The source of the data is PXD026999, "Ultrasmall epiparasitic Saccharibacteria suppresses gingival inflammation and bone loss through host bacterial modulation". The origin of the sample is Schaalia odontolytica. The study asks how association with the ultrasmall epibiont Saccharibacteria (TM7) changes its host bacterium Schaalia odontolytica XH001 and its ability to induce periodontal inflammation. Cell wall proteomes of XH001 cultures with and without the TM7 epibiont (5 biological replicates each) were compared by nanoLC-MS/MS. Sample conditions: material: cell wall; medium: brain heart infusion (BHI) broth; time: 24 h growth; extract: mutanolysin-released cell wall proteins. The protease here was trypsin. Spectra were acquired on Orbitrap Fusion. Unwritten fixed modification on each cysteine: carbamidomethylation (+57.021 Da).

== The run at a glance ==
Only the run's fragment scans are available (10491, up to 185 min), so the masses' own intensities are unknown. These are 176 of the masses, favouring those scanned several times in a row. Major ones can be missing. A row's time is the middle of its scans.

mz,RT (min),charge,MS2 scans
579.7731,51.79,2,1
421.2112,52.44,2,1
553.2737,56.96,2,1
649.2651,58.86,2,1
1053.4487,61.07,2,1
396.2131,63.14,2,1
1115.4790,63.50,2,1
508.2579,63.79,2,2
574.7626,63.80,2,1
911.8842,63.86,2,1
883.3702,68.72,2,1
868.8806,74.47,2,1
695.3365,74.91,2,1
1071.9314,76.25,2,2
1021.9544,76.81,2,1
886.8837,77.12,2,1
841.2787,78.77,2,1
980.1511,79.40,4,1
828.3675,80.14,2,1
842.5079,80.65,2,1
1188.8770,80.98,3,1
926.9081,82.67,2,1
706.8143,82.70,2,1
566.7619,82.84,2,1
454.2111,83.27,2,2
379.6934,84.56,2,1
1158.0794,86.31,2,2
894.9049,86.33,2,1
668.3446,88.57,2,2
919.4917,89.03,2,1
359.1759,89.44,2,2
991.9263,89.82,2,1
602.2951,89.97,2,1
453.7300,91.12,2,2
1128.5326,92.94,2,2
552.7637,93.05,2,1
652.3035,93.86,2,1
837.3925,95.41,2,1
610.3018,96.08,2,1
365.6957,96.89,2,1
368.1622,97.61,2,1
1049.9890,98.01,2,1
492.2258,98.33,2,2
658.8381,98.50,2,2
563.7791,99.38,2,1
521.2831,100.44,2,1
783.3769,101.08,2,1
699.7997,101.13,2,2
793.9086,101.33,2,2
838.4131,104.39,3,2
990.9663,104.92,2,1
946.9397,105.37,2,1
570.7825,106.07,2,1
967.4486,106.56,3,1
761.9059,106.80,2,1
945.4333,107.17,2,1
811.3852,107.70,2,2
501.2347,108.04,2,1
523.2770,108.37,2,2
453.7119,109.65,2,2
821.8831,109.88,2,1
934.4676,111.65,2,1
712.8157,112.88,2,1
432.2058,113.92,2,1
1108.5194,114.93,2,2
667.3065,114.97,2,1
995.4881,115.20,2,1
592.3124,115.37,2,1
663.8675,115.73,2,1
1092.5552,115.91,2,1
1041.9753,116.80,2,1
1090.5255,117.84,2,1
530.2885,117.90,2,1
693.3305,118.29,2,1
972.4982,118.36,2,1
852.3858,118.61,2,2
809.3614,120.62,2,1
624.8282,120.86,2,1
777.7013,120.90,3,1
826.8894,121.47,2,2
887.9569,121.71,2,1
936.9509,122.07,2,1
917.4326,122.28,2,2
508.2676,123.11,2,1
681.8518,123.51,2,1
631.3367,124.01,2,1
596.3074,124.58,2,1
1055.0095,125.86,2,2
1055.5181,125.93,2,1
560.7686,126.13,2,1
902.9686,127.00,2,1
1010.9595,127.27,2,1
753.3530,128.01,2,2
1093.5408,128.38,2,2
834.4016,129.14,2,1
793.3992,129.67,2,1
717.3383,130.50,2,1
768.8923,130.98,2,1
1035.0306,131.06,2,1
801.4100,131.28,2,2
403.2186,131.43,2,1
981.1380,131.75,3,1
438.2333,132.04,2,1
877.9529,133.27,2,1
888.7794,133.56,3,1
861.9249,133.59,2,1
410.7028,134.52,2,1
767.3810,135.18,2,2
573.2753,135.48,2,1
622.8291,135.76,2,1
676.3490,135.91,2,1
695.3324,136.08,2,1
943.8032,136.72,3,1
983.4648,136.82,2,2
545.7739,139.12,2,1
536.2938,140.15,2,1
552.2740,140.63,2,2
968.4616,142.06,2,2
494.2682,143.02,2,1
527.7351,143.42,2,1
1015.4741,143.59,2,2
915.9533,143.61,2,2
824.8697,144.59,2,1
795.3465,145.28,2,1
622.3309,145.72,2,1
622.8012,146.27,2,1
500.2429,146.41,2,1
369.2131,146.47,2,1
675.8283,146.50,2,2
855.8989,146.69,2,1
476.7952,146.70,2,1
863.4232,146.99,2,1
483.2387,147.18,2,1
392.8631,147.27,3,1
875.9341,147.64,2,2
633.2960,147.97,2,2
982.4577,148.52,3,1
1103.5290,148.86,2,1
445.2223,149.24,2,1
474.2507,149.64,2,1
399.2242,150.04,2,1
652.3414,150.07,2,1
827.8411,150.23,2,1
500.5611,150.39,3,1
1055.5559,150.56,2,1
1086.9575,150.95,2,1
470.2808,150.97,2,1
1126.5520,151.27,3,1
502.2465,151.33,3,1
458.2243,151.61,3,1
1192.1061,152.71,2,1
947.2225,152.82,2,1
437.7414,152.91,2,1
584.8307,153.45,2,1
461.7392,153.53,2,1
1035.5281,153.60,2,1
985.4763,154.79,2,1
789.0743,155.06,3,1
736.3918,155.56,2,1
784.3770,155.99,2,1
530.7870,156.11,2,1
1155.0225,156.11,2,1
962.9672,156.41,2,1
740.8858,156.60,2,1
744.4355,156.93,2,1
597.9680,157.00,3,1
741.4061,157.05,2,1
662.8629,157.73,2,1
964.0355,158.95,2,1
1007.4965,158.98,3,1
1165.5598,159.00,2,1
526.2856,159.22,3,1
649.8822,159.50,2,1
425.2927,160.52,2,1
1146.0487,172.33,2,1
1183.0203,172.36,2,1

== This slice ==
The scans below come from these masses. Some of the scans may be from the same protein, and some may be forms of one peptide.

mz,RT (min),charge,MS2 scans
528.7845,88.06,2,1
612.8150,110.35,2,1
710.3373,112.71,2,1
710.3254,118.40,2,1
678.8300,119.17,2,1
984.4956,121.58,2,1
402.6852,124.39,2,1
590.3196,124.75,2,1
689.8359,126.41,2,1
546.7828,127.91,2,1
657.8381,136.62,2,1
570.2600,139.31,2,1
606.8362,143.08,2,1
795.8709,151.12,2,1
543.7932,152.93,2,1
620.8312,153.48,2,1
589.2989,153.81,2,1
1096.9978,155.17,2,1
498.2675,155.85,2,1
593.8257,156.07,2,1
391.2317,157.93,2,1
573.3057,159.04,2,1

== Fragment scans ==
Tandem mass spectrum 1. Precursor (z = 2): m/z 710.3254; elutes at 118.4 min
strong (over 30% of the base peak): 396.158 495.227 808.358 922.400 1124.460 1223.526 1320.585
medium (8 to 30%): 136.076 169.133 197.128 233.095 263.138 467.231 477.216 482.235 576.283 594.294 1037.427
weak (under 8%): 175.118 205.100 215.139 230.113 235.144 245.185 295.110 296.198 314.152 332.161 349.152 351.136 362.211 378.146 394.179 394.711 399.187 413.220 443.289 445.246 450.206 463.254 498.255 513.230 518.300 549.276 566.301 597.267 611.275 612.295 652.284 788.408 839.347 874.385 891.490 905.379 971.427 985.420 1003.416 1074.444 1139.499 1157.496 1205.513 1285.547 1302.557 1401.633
Candidate: VPVSDNPNDGSYR
Estimated confidence: 0.90
Ions assigned:
| m/z | ion |
|---|---|
| 136.076 | immonium Y |
| 169.133 | a2 |
| 175.118 | y1 |
| 197.128 | b2 |
| 296.198 | b3 |
| 399.187 | internal PVSD |
| 482.235 | y4 |
| 498.255 | b5 |
| 513.230 | internal PVSDN |
| 594.294 | b6-H2O |
| 597.267 | y5 |
| 612.295 | b6 |
| 652.284 | y12-NH3++ |
| 808.358 | y7 |
| 905.379 | y8-NH3 |
| 922.400 | y8 |
| 1037.427 | y9 |
| 1124.460 | y10 |
| 1205.513 | y11-H2O |
| 1223.526 | y11 |
| 1320.585 | y12 |

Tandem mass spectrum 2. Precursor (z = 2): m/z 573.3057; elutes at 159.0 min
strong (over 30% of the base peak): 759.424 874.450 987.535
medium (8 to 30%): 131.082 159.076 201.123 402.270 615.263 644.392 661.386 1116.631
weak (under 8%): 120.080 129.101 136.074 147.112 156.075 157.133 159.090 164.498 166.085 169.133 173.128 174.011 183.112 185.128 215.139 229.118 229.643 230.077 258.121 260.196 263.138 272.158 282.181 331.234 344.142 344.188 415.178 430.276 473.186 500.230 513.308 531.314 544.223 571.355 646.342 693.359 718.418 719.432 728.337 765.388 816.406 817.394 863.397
Candidate: SAIDDIEAALK
Estimated confidence: 0.99
Ions assigned:
| m/z | ion |
|---|---|
| 129.101 | y1-H2O |
| 131.082 | a2 |
| 147.112 | y1 |
| 157.133 | internal AI-CO |
| 159.076 | b2 |
| 185.128 | internal AI |
| 201.123 | internal ID-CO |
| 229.118 | internal ID |
| 260.196 | y2 |
| 272.158 | b3 |
| 331.234 | y3 |
| 344.142 | internal IDD |
| 402.270 | y4 |
| 473.186 | internal DDIE |
| 513.308 | y5-H2O |
| 531.314 | y5 |
| 644.392 | y6 |
| 759.424 | y7 |
| 874.450 | y8 |
| 987.535 | y9 |

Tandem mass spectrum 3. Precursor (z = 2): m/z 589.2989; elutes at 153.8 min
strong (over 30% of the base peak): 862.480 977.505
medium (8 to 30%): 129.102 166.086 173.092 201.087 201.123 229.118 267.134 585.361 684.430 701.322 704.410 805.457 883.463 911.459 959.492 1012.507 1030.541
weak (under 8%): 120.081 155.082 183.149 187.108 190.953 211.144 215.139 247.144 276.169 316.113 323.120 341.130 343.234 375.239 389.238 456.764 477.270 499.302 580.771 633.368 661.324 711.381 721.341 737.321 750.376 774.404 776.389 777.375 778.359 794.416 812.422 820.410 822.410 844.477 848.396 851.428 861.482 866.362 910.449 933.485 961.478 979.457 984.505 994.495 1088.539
Candidate: AEDGTARPITF
Estimated confidence: 0.99
Ions assigned:
| m/z | ion |
|---|---|
| 120.081 | immonium F |
| 166.086 | y1 |
| 173.092 | a2 |
| 183.149 | internal PI-CO |
| 201.087 | b2 |
| 211.144 | internal PI |
| 215.139 | internal IT |
| 267.134 | y2 |
| 316.113 | b3 |
| 477.270 | y4 |
| 633.368 | y5 |
| 701.322 | b7 |
| 704.410 | y6 |
| 805.457 | y7 |
| 862.480 | y8 |
| 883.463 | a9 |
| 911.459 | b9 |
| 959.492 | y9-H2O |
| 977.505 | y9 |
| 984.505 | a10 |
| 994.495 | b10-H2O |
| 1012.507 | b10 |
| 1088.539 | y10-H2O |

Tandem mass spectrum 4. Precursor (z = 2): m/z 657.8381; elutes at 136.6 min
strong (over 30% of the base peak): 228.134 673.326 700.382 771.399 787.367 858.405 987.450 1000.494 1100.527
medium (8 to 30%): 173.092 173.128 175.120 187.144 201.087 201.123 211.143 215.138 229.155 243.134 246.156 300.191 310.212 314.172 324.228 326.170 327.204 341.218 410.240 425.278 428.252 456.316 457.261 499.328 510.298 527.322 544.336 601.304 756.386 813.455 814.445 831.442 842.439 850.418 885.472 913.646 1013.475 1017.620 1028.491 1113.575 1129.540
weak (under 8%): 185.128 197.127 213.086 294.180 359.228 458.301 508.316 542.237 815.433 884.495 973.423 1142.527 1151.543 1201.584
Candidate: LTLEANPNTDAR
Estimated confidence: 0.99
Ions assigned:
| m/z | ion |
|---|---|
| 173.092 | internal EA-CO |
| 175.120 | y1 |
| 187.144 | a2 |
| 197.127 | b2-H2O |
| 201.087 | internal EA |
| 215.138 | b2 |
| 243.134 | internal LE |
| 246.156 | y2 |
| 310.212 | b3-H2O |
| 314.172 | internal LEA |
| 457.261 | b4 |
| 510.298 | b5-H2O |
| 673.326 | y6 |
| 787.367 | y7 |
| 858.405 | y8 |
| 987.450 | y9 |
| 1100.527 | y10 |
| 1201.584 | y11 |

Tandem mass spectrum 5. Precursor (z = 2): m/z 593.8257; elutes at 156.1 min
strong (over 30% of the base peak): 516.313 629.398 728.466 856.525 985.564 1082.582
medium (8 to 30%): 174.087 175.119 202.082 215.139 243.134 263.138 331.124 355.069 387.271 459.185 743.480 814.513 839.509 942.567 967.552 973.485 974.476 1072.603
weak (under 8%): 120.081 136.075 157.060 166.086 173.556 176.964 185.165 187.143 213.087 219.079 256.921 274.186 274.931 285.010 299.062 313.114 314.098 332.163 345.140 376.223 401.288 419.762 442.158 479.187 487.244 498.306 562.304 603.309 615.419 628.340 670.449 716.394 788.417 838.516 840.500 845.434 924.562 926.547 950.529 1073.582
Candidate: NSEQVLELVR
Estimated confidence: 0.99
Ions assigned:
| m/z | ion |
|---|---|
| 174.087 | a2 |
| 175.119 | y1 |
| 202.082 | b2 |
| 215.139 | internal LE-CO |
| 243.134 | internal LE |
| 274.186 | y2 |
| 313.114 | b3-H2O |
| 314.098 | b3-NH3 |
| 331.124 | b3 |
| 345.140 | internal SEQ |
| 387.271 | y3 |
| 419.762 | y7-H2O++ |
| 442.158 | b4-NH3 |
| 459.185 | b4 |
| 498.306 | y4-H2O |
| 516.313 | y4 |
| 629.398 | y5 |
| 728.466 | y6 |
| 838.516 | y7-H2O |
| 856.525 | y7 |
| 967.552 | y8-H2O |
| 985.564 | y8 |
| 1072.603 | y9 |

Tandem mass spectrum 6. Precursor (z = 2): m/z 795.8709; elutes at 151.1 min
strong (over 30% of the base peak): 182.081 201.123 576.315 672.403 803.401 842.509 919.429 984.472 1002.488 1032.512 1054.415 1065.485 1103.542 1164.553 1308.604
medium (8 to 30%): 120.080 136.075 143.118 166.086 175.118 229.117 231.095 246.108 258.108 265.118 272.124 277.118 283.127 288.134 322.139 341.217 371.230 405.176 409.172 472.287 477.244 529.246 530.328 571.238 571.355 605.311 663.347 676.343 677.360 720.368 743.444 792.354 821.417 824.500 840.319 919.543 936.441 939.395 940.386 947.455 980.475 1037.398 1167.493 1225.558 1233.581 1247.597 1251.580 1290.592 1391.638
Candidate: VGDSETPLHEVSGTY
Estimated confidence: 0.99
Ions assigned:
| m/z | ion |
|---|---|
| 136.075 | immonium Y |
| 182.081 | y1 |
| 246.108 | internal SGT |
| 265.118 | y2-H2O |
| 272.124 | b3 |
| 283.127 | y2 |
| 322.139 | y3-H2O |
| 409.172 | y4-H2O |
| 477.244 | internal PLHE |
| 571.238 | b6-H2O |
| 576.315 | internal PLHEV |
| 663.347 | internal PLHEVS |
| 792.354 | y7 |
| 936.441 | b9 |
| 984.472 | y9-H2O |
| 1002.488 | y9 |
| 1065.485 | b10 |
| 1103.542 | y10 |
| 1164.553 | b11 |
| 1233.581 | b12-H2O |
| 1251.580 | b12 |
| 1290.592 | b13-H2O |
| 1308.604 | b13 |
| 1391.638 | b14-H2O |

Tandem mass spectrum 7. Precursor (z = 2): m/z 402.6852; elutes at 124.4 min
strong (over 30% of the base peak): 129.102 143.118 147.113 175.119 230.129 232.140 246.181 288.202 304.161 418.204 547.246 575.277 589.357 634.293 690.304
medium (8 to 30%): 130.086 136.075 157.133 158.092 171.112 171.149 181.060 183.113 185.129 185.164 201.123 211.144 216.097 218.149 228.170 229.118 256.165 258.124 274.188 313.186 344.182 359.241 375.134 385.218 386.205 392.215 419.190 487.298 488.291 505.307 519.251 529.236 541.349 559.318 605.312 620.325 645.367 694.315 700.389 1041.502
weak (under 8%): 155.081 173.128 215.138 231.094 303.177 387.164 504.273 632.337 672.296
Candidate: ASGNGGGER
Estimated confidence: 0.30
Ions assigned:
| m/z | ion |
|---|---|
| 158.092 | y1-NH3 |
| 175.119 | y1 |
| 216.097 | b3 |
| 304.161 | y2 |
| 387.164 | b5 |
| 418.204 | y4 |

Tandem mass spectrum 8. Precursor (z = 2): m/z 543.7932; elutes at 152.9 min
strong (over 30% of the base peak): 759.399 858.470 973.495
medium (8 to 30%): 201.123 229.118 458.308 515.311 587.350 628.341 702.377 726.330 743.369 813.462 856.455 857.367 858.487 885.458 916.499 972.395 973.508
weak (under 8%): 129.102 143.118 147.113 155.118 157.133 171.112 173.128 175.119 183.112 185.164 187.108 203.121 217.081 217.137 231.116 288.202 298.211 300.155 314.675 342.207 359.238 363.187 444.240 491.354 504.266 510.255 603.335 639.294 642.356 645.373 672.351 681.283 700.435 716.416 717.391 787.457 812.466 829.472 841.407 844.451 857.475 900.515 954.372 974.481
Candidate: IDVGDEVALR
Estimated confidence: 0.99
Ions assigned:
| m/z | ion |
|---|---|
| 143.118 | internal VA-CO |
| 171.112 | internal VA |
| 175.119 | y1 |
| 201.123 | a2 |
| 229.118 | b2 |
| 288.202 | y2 |
| 300.155 | internal EVA |
| 359.238 | y3 |
| 458.308 | y4 |
| 587.350 | y5 |
| 702.377 | y6 |
| 759.399 | y7 |
| 858.470 | y8 |
| 973.495 | y9 |

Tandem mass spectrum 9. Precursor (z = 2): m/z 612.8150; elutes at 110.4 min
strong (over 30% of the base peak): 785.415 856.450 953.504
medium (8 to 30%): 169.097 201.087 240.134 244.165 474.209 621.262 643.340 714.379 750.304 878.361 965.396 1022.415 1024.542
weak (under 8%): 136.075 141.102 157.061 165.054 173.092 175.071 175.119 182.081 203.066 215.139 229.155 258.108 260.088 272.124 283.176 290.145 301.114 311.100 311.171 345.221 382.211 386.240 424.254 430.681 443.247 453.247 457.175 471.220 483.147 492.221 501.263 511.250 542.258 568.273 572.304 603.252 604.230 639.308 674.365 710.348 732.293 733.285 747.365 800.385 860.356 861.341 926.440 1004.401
Candidate: AEAPAAAAADAAPK
Estimated confidence: 0.99
Ions assigned:
| m/z | ion |
|---|---|
| 141.102 | internal AP-CO |
| 169.097 | internal AP |
| 173.092 | a2 |
| 201.087 | b2 |
| 240.134 | internal APA |
| 244.165 | y2 |
| 258.108 | internal AAD |
| 272.124 | b3 |
| 311.171 | internal APAA |
| 382.211 | internal PAAAA |
| 386.240 | y4 |
| 453.247 | internal PAAAAA |
| 501.263 | y5 |
| 511.250 | b6 |
| 572.304 | y6 |
| 643.340 | y7 |
| 714.379 | y8 |
| 785.415 | y9 |
| 856.450 | y10 |
| 953.504 | y11 |
| 1024.542 | y12 |

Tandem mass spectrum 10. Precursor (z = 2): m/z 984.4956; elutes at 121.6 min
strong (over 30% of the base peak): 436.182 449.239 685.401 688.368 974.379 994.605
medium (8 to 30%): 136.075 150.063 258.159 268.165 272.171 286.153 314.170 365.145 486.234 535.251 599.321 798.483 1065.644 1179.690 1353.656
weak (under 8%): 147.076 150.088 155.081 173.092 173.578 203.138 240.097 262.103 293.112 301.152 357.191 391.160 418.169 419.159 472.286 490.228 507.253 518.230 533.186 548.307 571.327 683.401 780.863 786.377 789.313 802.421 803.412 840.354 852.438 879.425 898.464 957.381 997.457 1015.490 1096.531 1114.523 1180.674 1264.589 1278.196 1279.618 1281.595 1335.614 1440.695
Candidate: [-17.0265]-QEYEQQNAPVIGGVSIPR
Estimated confidence: 0.90
Ions assigned:
| m/z | ion |
|---|---|
| 136.075 | immonium Y |
| 268.165 | internal APV |
| 272.171 | y2 |
| 301.152 | internal GGVS |
| 472.286 | y4 |
| 533.186 | b4 |
| 685.401 | y7 |
| 789.313 | b6 |
| 798.483 | y8 |
| 974.379 | b8 |
| 994.605 | y10 |
| 1065.644 | y11 |
| 1179.690 | y12 |

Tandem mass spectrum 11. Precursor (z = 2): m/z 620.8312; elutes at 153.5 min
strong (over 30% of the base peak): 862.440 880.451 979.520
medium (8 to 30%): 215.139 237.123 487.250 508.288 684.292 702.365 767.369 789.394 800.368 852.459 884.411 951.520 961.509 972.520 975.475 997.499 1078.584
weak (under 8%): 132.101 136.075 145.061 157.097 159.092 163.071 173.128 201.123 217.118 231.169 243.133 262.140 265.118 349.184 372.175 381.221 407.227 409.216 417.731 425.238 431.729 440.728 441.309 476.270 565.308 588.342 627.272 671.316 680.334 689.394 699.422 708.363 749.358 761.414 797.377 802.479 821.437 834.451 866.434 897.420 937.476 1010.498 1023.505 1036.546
Candidate: GTLHVGDSLVVGS
Estimated confidence: 0.99
Ions assigned:
| m/z | ion |
|---|---|
| 145.061 | y2-H2O |
| 157.097 | internal VG |
| 163.071 | y2 |
| 173.128 | internal SL-CO |
| 201.123 | internal SL |
| 215.139 | internal TL |
| 262.140 | y3 |
| 381.221 | a4 |
| 409.216 | b4 |
| 431.729 | b9-H2O++ |
| 440.728 | b9++ |
| 508.288 | b5 |
| 565.308 | b6 |
| 680.334 | b7 |
| 749.358 | b8-H2O |
| 767.369 | b8 |
| 852.459 | a9 |
| 862.440 | b9-H2O |
| 880.451 | b9 |
| 951.520 | a10 |
| 961.509 | b10-H2O |
| 979.520 | b10 |
| 1078.584 | b11 |

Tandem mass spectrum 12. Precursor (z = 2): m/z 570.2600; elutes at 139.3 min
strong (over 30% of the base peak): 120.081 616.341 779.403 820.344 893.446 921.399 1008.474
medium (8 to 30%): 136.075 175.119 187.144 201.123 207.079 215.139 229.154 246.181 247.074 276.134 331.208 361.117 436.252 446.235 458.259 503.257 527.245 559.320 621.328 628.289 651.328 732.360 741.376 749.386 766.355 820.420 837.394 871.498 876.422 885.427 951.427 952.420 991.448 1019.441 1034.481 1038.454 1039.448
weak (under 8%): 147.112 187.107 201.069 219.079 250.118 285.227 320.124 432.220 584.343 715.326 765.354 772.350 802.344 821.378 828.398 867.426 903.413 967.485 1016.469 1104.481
Candidate: MDNYGIDGVR
Estimated confidence: 0.99
Ions assigned:
| m/z | ion |
|---|---|
| 136.075 | immonium Y |
| 175.119 | y1 |
| 219.079 | a2 |
| 247.074 | b2 |
| 331.208 | y3 |
| 361.117 | b3 |
| 446.235 | y4 |
| 559.320 | y5 |
| 616.341 | y6 |
| 779.403 | y7 |
| 876.422 | y8-NH3 |
| 893.446 | y8 |
| 991.448 | y9-NH3 |
| 1008.474 | y9 |

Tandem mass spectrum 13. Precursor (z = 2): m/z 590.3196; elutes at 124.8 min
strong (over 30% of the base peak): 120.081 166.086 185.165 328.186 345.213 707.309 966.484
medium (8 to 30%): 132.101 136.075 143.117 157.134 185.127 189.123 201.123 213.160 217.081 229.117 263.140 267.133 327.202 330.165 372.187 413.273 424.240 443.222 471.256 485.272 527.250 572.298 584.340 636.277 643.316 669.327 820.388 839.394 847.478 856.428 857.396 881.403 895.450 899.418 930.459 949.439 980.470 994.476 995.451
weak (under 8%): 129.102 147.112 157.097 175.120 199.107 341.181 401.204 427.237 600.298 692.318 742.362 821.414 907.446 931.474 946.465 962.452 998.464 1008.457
Candidate: unknown

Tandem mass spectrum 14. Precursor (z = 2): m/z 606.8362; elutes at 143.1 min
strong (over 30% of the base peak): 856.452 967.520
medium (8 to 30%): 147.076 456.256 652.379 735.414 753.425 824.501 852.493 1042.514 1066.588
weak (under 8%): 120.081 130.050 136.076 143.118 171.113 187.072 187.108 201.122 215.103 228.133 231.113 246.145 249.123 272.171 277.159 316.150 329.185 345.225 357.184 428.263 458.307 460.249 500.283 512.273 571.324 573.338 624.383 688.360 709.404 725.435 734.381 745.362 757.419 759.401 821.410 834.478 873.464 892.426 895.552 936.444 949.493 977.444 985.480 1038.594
Candidate: RAEVPVTVDVQ
Estimated confidence: 0.99
Ions assigned:
| m/z | ion |
|---|---|
| 130.050 | y1-NH3 |
| 147.076 | y1 |
| 187.108 | internal VD-CO |
| 201.122 | internal VT |
| 215.103 | internal VD |
| 228.133 | y2-H2O |
| 246.145 | y2 |
| 277.159 | b5++ |
| 316.150 | internal TVD |
| 357.184 | b3 |
| 428.263 | a4 |
| 456.256 | b4 |
| 512.273 | internal PVTVD |
| 624.383 | a6 |
| 652.379 | b6 |
| 725.435 | a7 |
| 735.414 | b7-H2O |
| 753.425 | b7 |
| 824.501 | a8 |
| 834.478 | b8-H2O |
| 852.493 | b8 |
| 967.520 | b9 |
| 1038.594 | a10 |
| 1066.588 | b10 |

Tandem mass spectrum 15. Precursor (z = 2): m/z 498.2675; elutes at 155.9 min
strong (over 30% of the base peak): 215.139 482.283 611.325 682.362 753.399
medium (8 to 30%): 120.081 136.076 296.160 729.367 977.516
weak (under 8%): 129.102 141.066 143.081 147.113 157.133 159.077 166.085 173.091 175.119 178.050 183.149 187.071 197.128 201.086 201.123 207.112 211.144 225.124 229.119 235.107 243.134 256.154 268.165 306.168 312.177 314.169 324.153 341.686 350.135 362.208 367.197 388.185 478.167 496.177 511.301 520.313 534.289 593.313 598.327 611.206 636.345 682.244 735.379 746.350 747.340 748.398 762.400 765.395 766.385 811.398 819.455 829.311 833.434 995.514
Candidate: EIAAEGIHR
Estimated confidence: 0.99
Ions assigned:
| m/z | ion |
|---|---|
| 143.081 | internal AA |
| 159.077 | internal EG-CO |
| 173.091 | internal AE-CO |
| 175.119 | y1 |
| 187.071 | internal EG |
| 201.086 | internal AE |
| 215.139 | a2 |
| 225.124 | b2-H2O |
| 243.134 | b2 |
| 296.160 | b3-H2O |
| 306.168 | y5++ |
| 312.177 | y2 |
| 314.169 | b3 |
| 341.686 | y6++ |
| 367.197 | b4-H2O |
| 482.283 | y4 |
| 593.313 | y5-H2O |
| 611.325 | y5 |
| 682.362 | y6 |
| 753.399 | y7 |

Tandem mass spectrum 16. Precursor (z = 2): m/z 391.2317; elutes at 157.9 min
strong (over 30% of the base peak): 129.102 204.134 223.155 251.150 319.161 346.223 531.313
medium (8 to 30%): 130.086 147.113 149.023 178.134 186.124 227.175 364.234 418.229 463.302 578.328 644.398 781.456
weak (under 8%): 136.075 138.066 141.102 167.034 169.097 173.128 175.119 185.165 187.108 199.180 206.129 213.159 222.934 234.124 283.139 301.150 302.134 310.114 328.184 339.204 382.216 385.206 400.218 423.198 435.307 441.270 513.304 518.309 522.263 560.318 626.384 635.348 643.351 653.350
Candidate: HILVDGK
Estimated confidence: 0.99
Ions assigned:
| m/z | ion |
|---|---|
| 129.102 | y1-H2O |
| 130.086 | y1-NH3 |
| 147.113 | y1 |
| 185.165 | internal LV-CO |
| 186.124 | y2-H2O |
| 187.108 | y2-NH3 |
| 199.180 | internal IL-CO |
| 204.134 | y2 |
| 213.159 | internal LV |
| 223.155 | a2 |
| 227.175 | internal IL |
| 251.150 | b2 |
| 301.150 | y3-H2O |
| 302.134 | y3-NH3 |
| 319.161 | y3 |
| 328.184 | internal LVD |
| 346.223 | b3-H2O |
| 364.234 | b3 |
| 385.206 | internal LVDG |
| 400.218 | y4-H2O |
| 418.229 | y4 |
| 435.307 | a4 |
| 441.270 | internal ILVD |
| 463.302 | b4 |
| 513.304 | y5-H2O |
| 531.313 | y5 |
| 560.318 | b5-H2O |
| 578.328 | b5 |
| 626.384 | y6-H2O |
| 635.348 | b6 |
| 644.398 | y6 |
| 781.456 | p |

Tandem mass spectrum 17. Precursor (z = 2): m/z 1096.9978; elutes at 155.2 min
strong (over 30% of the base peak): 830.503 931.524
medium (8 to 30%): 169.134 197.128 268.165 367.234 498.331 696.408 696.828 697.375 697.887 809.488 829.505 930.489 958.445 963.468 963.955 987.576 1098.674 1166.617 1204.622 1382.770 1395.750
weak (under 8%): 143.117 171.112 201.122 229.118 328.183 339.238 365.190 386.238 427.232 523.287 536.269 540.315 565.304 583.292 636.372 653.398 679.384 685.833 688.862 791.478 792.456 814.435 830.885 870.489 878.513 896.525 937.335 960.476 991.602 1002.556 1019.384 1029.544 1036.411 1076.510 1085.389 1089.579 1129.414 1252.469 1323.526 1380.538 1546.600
Candidate: AMFDDAGNDVSEAGPSMPVAVL
Estimated confidence: 0.85
Ions assigned:
| m/z | ion |
|---|---|
| 498.331 | y5 |
| 870.489 | y9 |
| 937.335 | b9 |
| 1019.384 | b10-NH3 |
| 1036.411 | b10 |
| 1252.469 | b12 |
| 1323.526 | b13 |
| 1380.538 | b14 |
| 1546.600 | b16-H2O |

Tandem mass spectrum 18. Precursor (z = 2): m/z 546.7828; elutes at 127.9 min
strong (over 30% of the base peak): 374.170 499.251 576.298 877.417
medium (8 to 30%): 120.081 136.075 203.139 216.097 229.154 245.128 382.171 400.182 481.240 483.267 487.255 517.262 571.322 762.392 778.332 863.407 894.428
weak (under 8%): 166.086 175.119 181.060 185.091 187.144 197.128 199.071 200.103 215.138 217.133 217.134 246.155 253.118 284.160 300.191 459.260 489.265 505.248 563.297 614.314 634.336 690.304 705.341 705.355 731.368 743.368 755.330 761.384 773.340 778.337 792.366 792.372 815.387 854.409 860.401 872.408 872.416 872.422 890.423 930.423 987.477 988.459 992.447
Candidate: SQTTVPFEIA
Estimated confidence: 0.99
Ions assigned:
| m/z | ion |
|---|---|
| 120.081 | immonium F |
| 199.071 | b2-NH3 |
| 203.139 | y2 |
| 216.097 | b2 |
| 374.170 | internal PFE |
| 400.182 | b4-H2O |
| 487.255 | internal PFEI |
| 489.265 | a5 |
| 499.251 | b5-H2O |
| 517.262 | b5 |
| 576.298 | y5 |
| 614.314 | b6 |
| 743.368 | b7-H2O |
| 761.384 | b7 |
| 872.416 | b8-H2O |
| 890.423 | b8 |

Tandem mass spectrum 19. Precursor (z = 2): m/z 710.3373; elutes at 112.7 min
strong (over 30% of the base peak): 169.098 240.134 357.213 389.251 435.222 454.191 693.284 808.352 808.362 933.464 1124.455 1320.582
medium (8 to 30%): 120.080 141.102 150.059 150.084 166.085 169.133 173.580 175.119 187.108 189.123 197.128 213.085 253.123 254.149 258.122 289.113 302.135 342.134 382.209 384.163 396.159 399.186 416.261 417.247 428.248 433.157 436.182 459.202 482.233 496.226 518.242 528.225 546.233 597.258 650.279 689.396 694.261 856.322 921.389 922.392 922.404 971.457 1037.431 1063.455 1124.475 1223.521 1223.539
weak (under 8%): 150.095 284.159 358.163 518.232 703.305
Same precursor as scan 1, but 6 min earlier. Recurring here: that scan's y4, y5, y7, y8, y9, y10, y11 and y12.
Candidate: VPVSDNPNDGSYR
Estimated confidence: 0.90
Ions assigned:
| m/z | ion |
|---|---|
| 169.133 | a2 |
| 175.119 | y1 |
| 197.128 | b2 |
| 284.159 | internal PVS |
| 302.135 | internal VSD |
| 399.186 | internal PVSD |
| 482.233 | y4 |
| 597.258 | y5 |
| 693.284 | y6-H2O |
| 808.362 | y7 |
| 921.389 | b9-NH3 |
| 922.404 | y8 |
| 1037.431 | y9 |
| 1124.455 | y10 |
| 1223.521 | y11 |
| 1320.582 | y12 |

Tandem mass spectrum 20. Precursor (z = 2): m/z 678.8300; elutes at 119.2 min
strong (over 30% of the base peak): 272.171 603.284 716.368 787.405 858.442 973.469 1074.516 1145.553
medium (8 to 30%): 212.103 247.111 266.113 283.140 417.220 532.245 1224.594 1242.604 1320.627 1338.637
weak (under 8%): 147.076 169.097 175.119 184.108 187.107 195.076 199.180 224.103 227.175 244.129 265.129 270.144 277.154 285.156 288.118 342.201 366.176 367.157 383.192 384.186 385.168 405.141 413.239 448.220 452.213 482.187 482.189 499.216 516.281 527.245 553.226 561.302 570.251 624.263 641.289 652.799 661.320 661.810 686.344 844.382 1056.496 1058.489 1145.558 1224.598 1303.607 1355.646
Candidate: NPATDAAIADQNR
Estimated confidence: 0.99
Ions assigned:
| m/z | ion |
|---|---|
| 169.097 | internal PA |
| 175.119 | y1 |
| 184.108 | a2 |
| 195.076 | b2-NH3 |
| 212.103 | b2 |
| 265.129 | b3-H2O |
| 266.113 | b3-NH3 |
| 270.144 | internal PAT |
| 283.140 | b3 |
| 288.118 | internal ATD |
| 366.176 | b4-H2O |
| 367.157 | b4-NH3 |
| 384.186 | b4 |
| 385.168 | internal PATD |
| 417.220 | y3 |
| 482.189 | b5-NH3 |
| 499.216 | b5 |
| 527.245 | internal PATDAA |
| 532.245 | y4 |
| 553.226 | b6-NH3 |
| 570.251 | b6 |
| 603.284 | y5 |
| 624.263 | b7-NH3 |
| 641.289 | b7 |
| 716.368 | y6 |
| 787.405 | y7 |
| 858.442 | y8 |
| 973.469 | y9 |
| 1056.496 | y10-H2O |
| 1074.516 | y10 |
| 1145.553 | y11 |
| 1224.598 | y12-H2O |
| 1242.604 | y12 |

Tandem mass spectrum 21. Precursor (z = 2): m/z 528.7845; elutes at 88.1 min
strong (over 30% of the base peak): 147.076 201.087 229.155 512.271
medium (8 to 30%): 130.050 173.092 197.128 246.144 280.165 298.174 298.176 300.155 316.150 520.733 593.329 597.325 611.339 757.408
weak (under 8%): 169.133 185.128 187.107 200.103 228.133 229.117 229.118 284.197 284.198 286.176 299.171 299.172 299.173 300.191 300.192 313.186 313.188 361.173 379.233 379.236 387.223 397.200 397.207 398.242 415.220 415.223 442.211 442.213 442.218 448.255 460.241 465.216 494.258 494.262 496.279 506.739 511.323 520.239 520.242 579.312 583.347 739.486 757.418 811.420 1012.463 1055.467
Compared with scan 14, this peptide measures about 156.10 Da lighter. Recurring here: scan 14's y1 and y2. Moved by the same mass: scan 14's b3 to 201.087 (b2 here), b4 to 300.155 (b3 here), b6 to 496.279 (b5 here), b7 to 597.325 (b6 here), b9 to 811.420 (b8 here).
Candidate: AEVPVTVDVQ
Estimated confidence: 0.99
Ions assigned:
| m/z | ion |
|---|---|
| 130.050 | y1-NH3 |
| 147.076 | y1 |
| 173.092 | a2 |
| 201.087 | b2 |
| 228.133 | y2-H2O |
| 229.118 | y2-NH3 |
| 246.144 | y2 |
| 280.165 | internal PVT-H2O |
| 298.176 | internal PVT |
| 300.155 | b3 |
| 300.192 | internal VTV |
| 316.150 | internal TVD |
| 361.173 | y3 |
| 397.207 | b4 |
| 415.220 | internal VTVD |
| 460.241 | y4 |
| 496.279 | b5 |
| 512.271 | internal PVTVD |
| 579.312 | b6-H2O |
| 597.325 | b6 |
| 611.339 | internal PVTVDV |
| 757.408 | y7 |
| 811.420 | b8 |

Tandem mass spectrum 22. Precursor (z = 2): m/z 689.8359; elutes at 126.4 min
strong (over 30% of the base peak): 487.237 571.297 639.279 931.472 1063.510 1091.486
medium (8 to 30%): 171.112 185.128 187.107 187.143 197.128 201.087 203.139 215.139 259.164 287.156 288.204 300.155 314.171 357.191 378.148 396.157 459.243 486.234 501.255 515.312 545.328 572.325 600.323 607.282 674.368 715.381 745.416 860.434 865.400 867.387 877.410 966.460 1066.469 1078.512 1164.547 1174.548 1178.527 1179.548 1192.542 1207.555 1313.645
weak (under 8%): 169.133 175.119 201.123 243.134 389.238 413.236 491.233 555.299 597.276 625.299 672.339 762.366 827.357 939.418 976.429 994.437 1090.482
Candidate: VAEM[+15.9949]ADAEGVEIK selected as M+1
Estimated confidence: 0.90
Ions assigned:
| m/z | ion |
|---|---|
| 171.112 | b2 |
| 300.155 | b3 |
| 389.238 | y3 |
| 545.328 | y5 |
| 674.368 | y6 |
| 745.416 | y7 |
| 860.434 | y8 |
| 931.472 | y9 |
| 1078.512 | y10 |
| 1207.555 | y11 |

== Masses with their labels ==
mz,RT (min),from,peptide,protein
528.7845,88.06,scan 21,AEVPVTVDVQ,rpsD
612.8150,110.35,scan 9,AEAPAAAAADAAPK,infB
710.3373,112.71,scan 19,VPVSDNPNDGSYR,Maltose/maltodextrin transport system permease protein (A0A0V8RSE6)
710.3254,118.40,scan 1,VPVSDNPNDGSYR,Maltose/maltodextrin transport system permease protein (A0A0V8RSE6)
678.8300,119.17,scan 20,NPATDAAIADQNR,Fructose-6-phosphate aldolase (A0A2I1I1I3)
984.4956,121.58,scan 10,[-17.0265]-QEYEQQNAPVIGGVSIPR,infB
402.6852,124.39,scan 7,ASGNGGGER (only a guess),"infB, if the peptide is right"
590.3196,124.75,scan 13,not assigned,-
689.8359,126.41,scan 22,VAEM[+15.9949]ADAEGVEIK selected as M+1,infB
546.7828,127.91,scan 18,SQTTVPFEIA,rpsD
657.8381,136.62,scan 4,LTLEANPNTDAR,infB
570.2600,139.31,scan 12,MDNYGIDGVR,Fructose-6-phosphate aldolase (A0A2I1I1I3)
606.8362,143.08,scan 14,RAEVPVTVDVQ,rpsD
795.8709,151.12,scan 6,VGDSETPLHEVSGTY,Maltose/maltodextrin transport system permease protein (A0A0V8RSE6)
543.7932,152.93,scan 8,IDVGDEVALR,infB
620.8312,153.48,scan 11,GTLHVGDSLVVGS,infB
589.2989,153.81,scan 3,AEDGTARPITF,infB
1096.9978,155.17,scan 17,AMFDDAGNDVSEAGPSMPVAVL,infB
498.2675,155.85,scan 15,EIAAEGIHR,rpsD
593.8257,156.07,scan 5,NSEQVLELVR,Fructose-6-phosphate aldolase (A0A2I1I1I3)
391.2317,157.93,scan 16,HILVDGK,rpsD
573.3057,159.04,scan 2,SAIDDIEAALK,infB

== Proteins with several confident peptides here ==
- Scans 1, 6 and 19: 2 peptides of Maltose/maltodextrin transport system permease protein (APY09_06050, A0A0V8RSE6). These scans cover residues 163-177 and 210-222 of its 530 residues.
- Scans 2, 3, 4, 8, 9, 10, 11, 17 and 22: 9 peptides of Translation initiation factor IF-2 (infB, A0A0V8RRA2). These scans cover residues 85-98, 316-333, 475-485, 599-610, 633-645, 652-673, 756-765, 800-812 and 819-829 of its 934 residues. Scan 7 may belong here too.
- Scans 5, 12 and 20: 3 peptides of Fructose-6-phosphate aldolase (CYJ22_02370, A0A2I1I1I3). These scans cover residues 136-145, 170-179 and 198-210 of its 229 residues.
- Scans 14, 15, 16, 18 and 21: 5 peptides of Small ribosomal subunit protein uS4 (rpsD, A0A0V8RQP6). These scans cover residues 120-126, 147-162 and 189-199 of its 207 residues.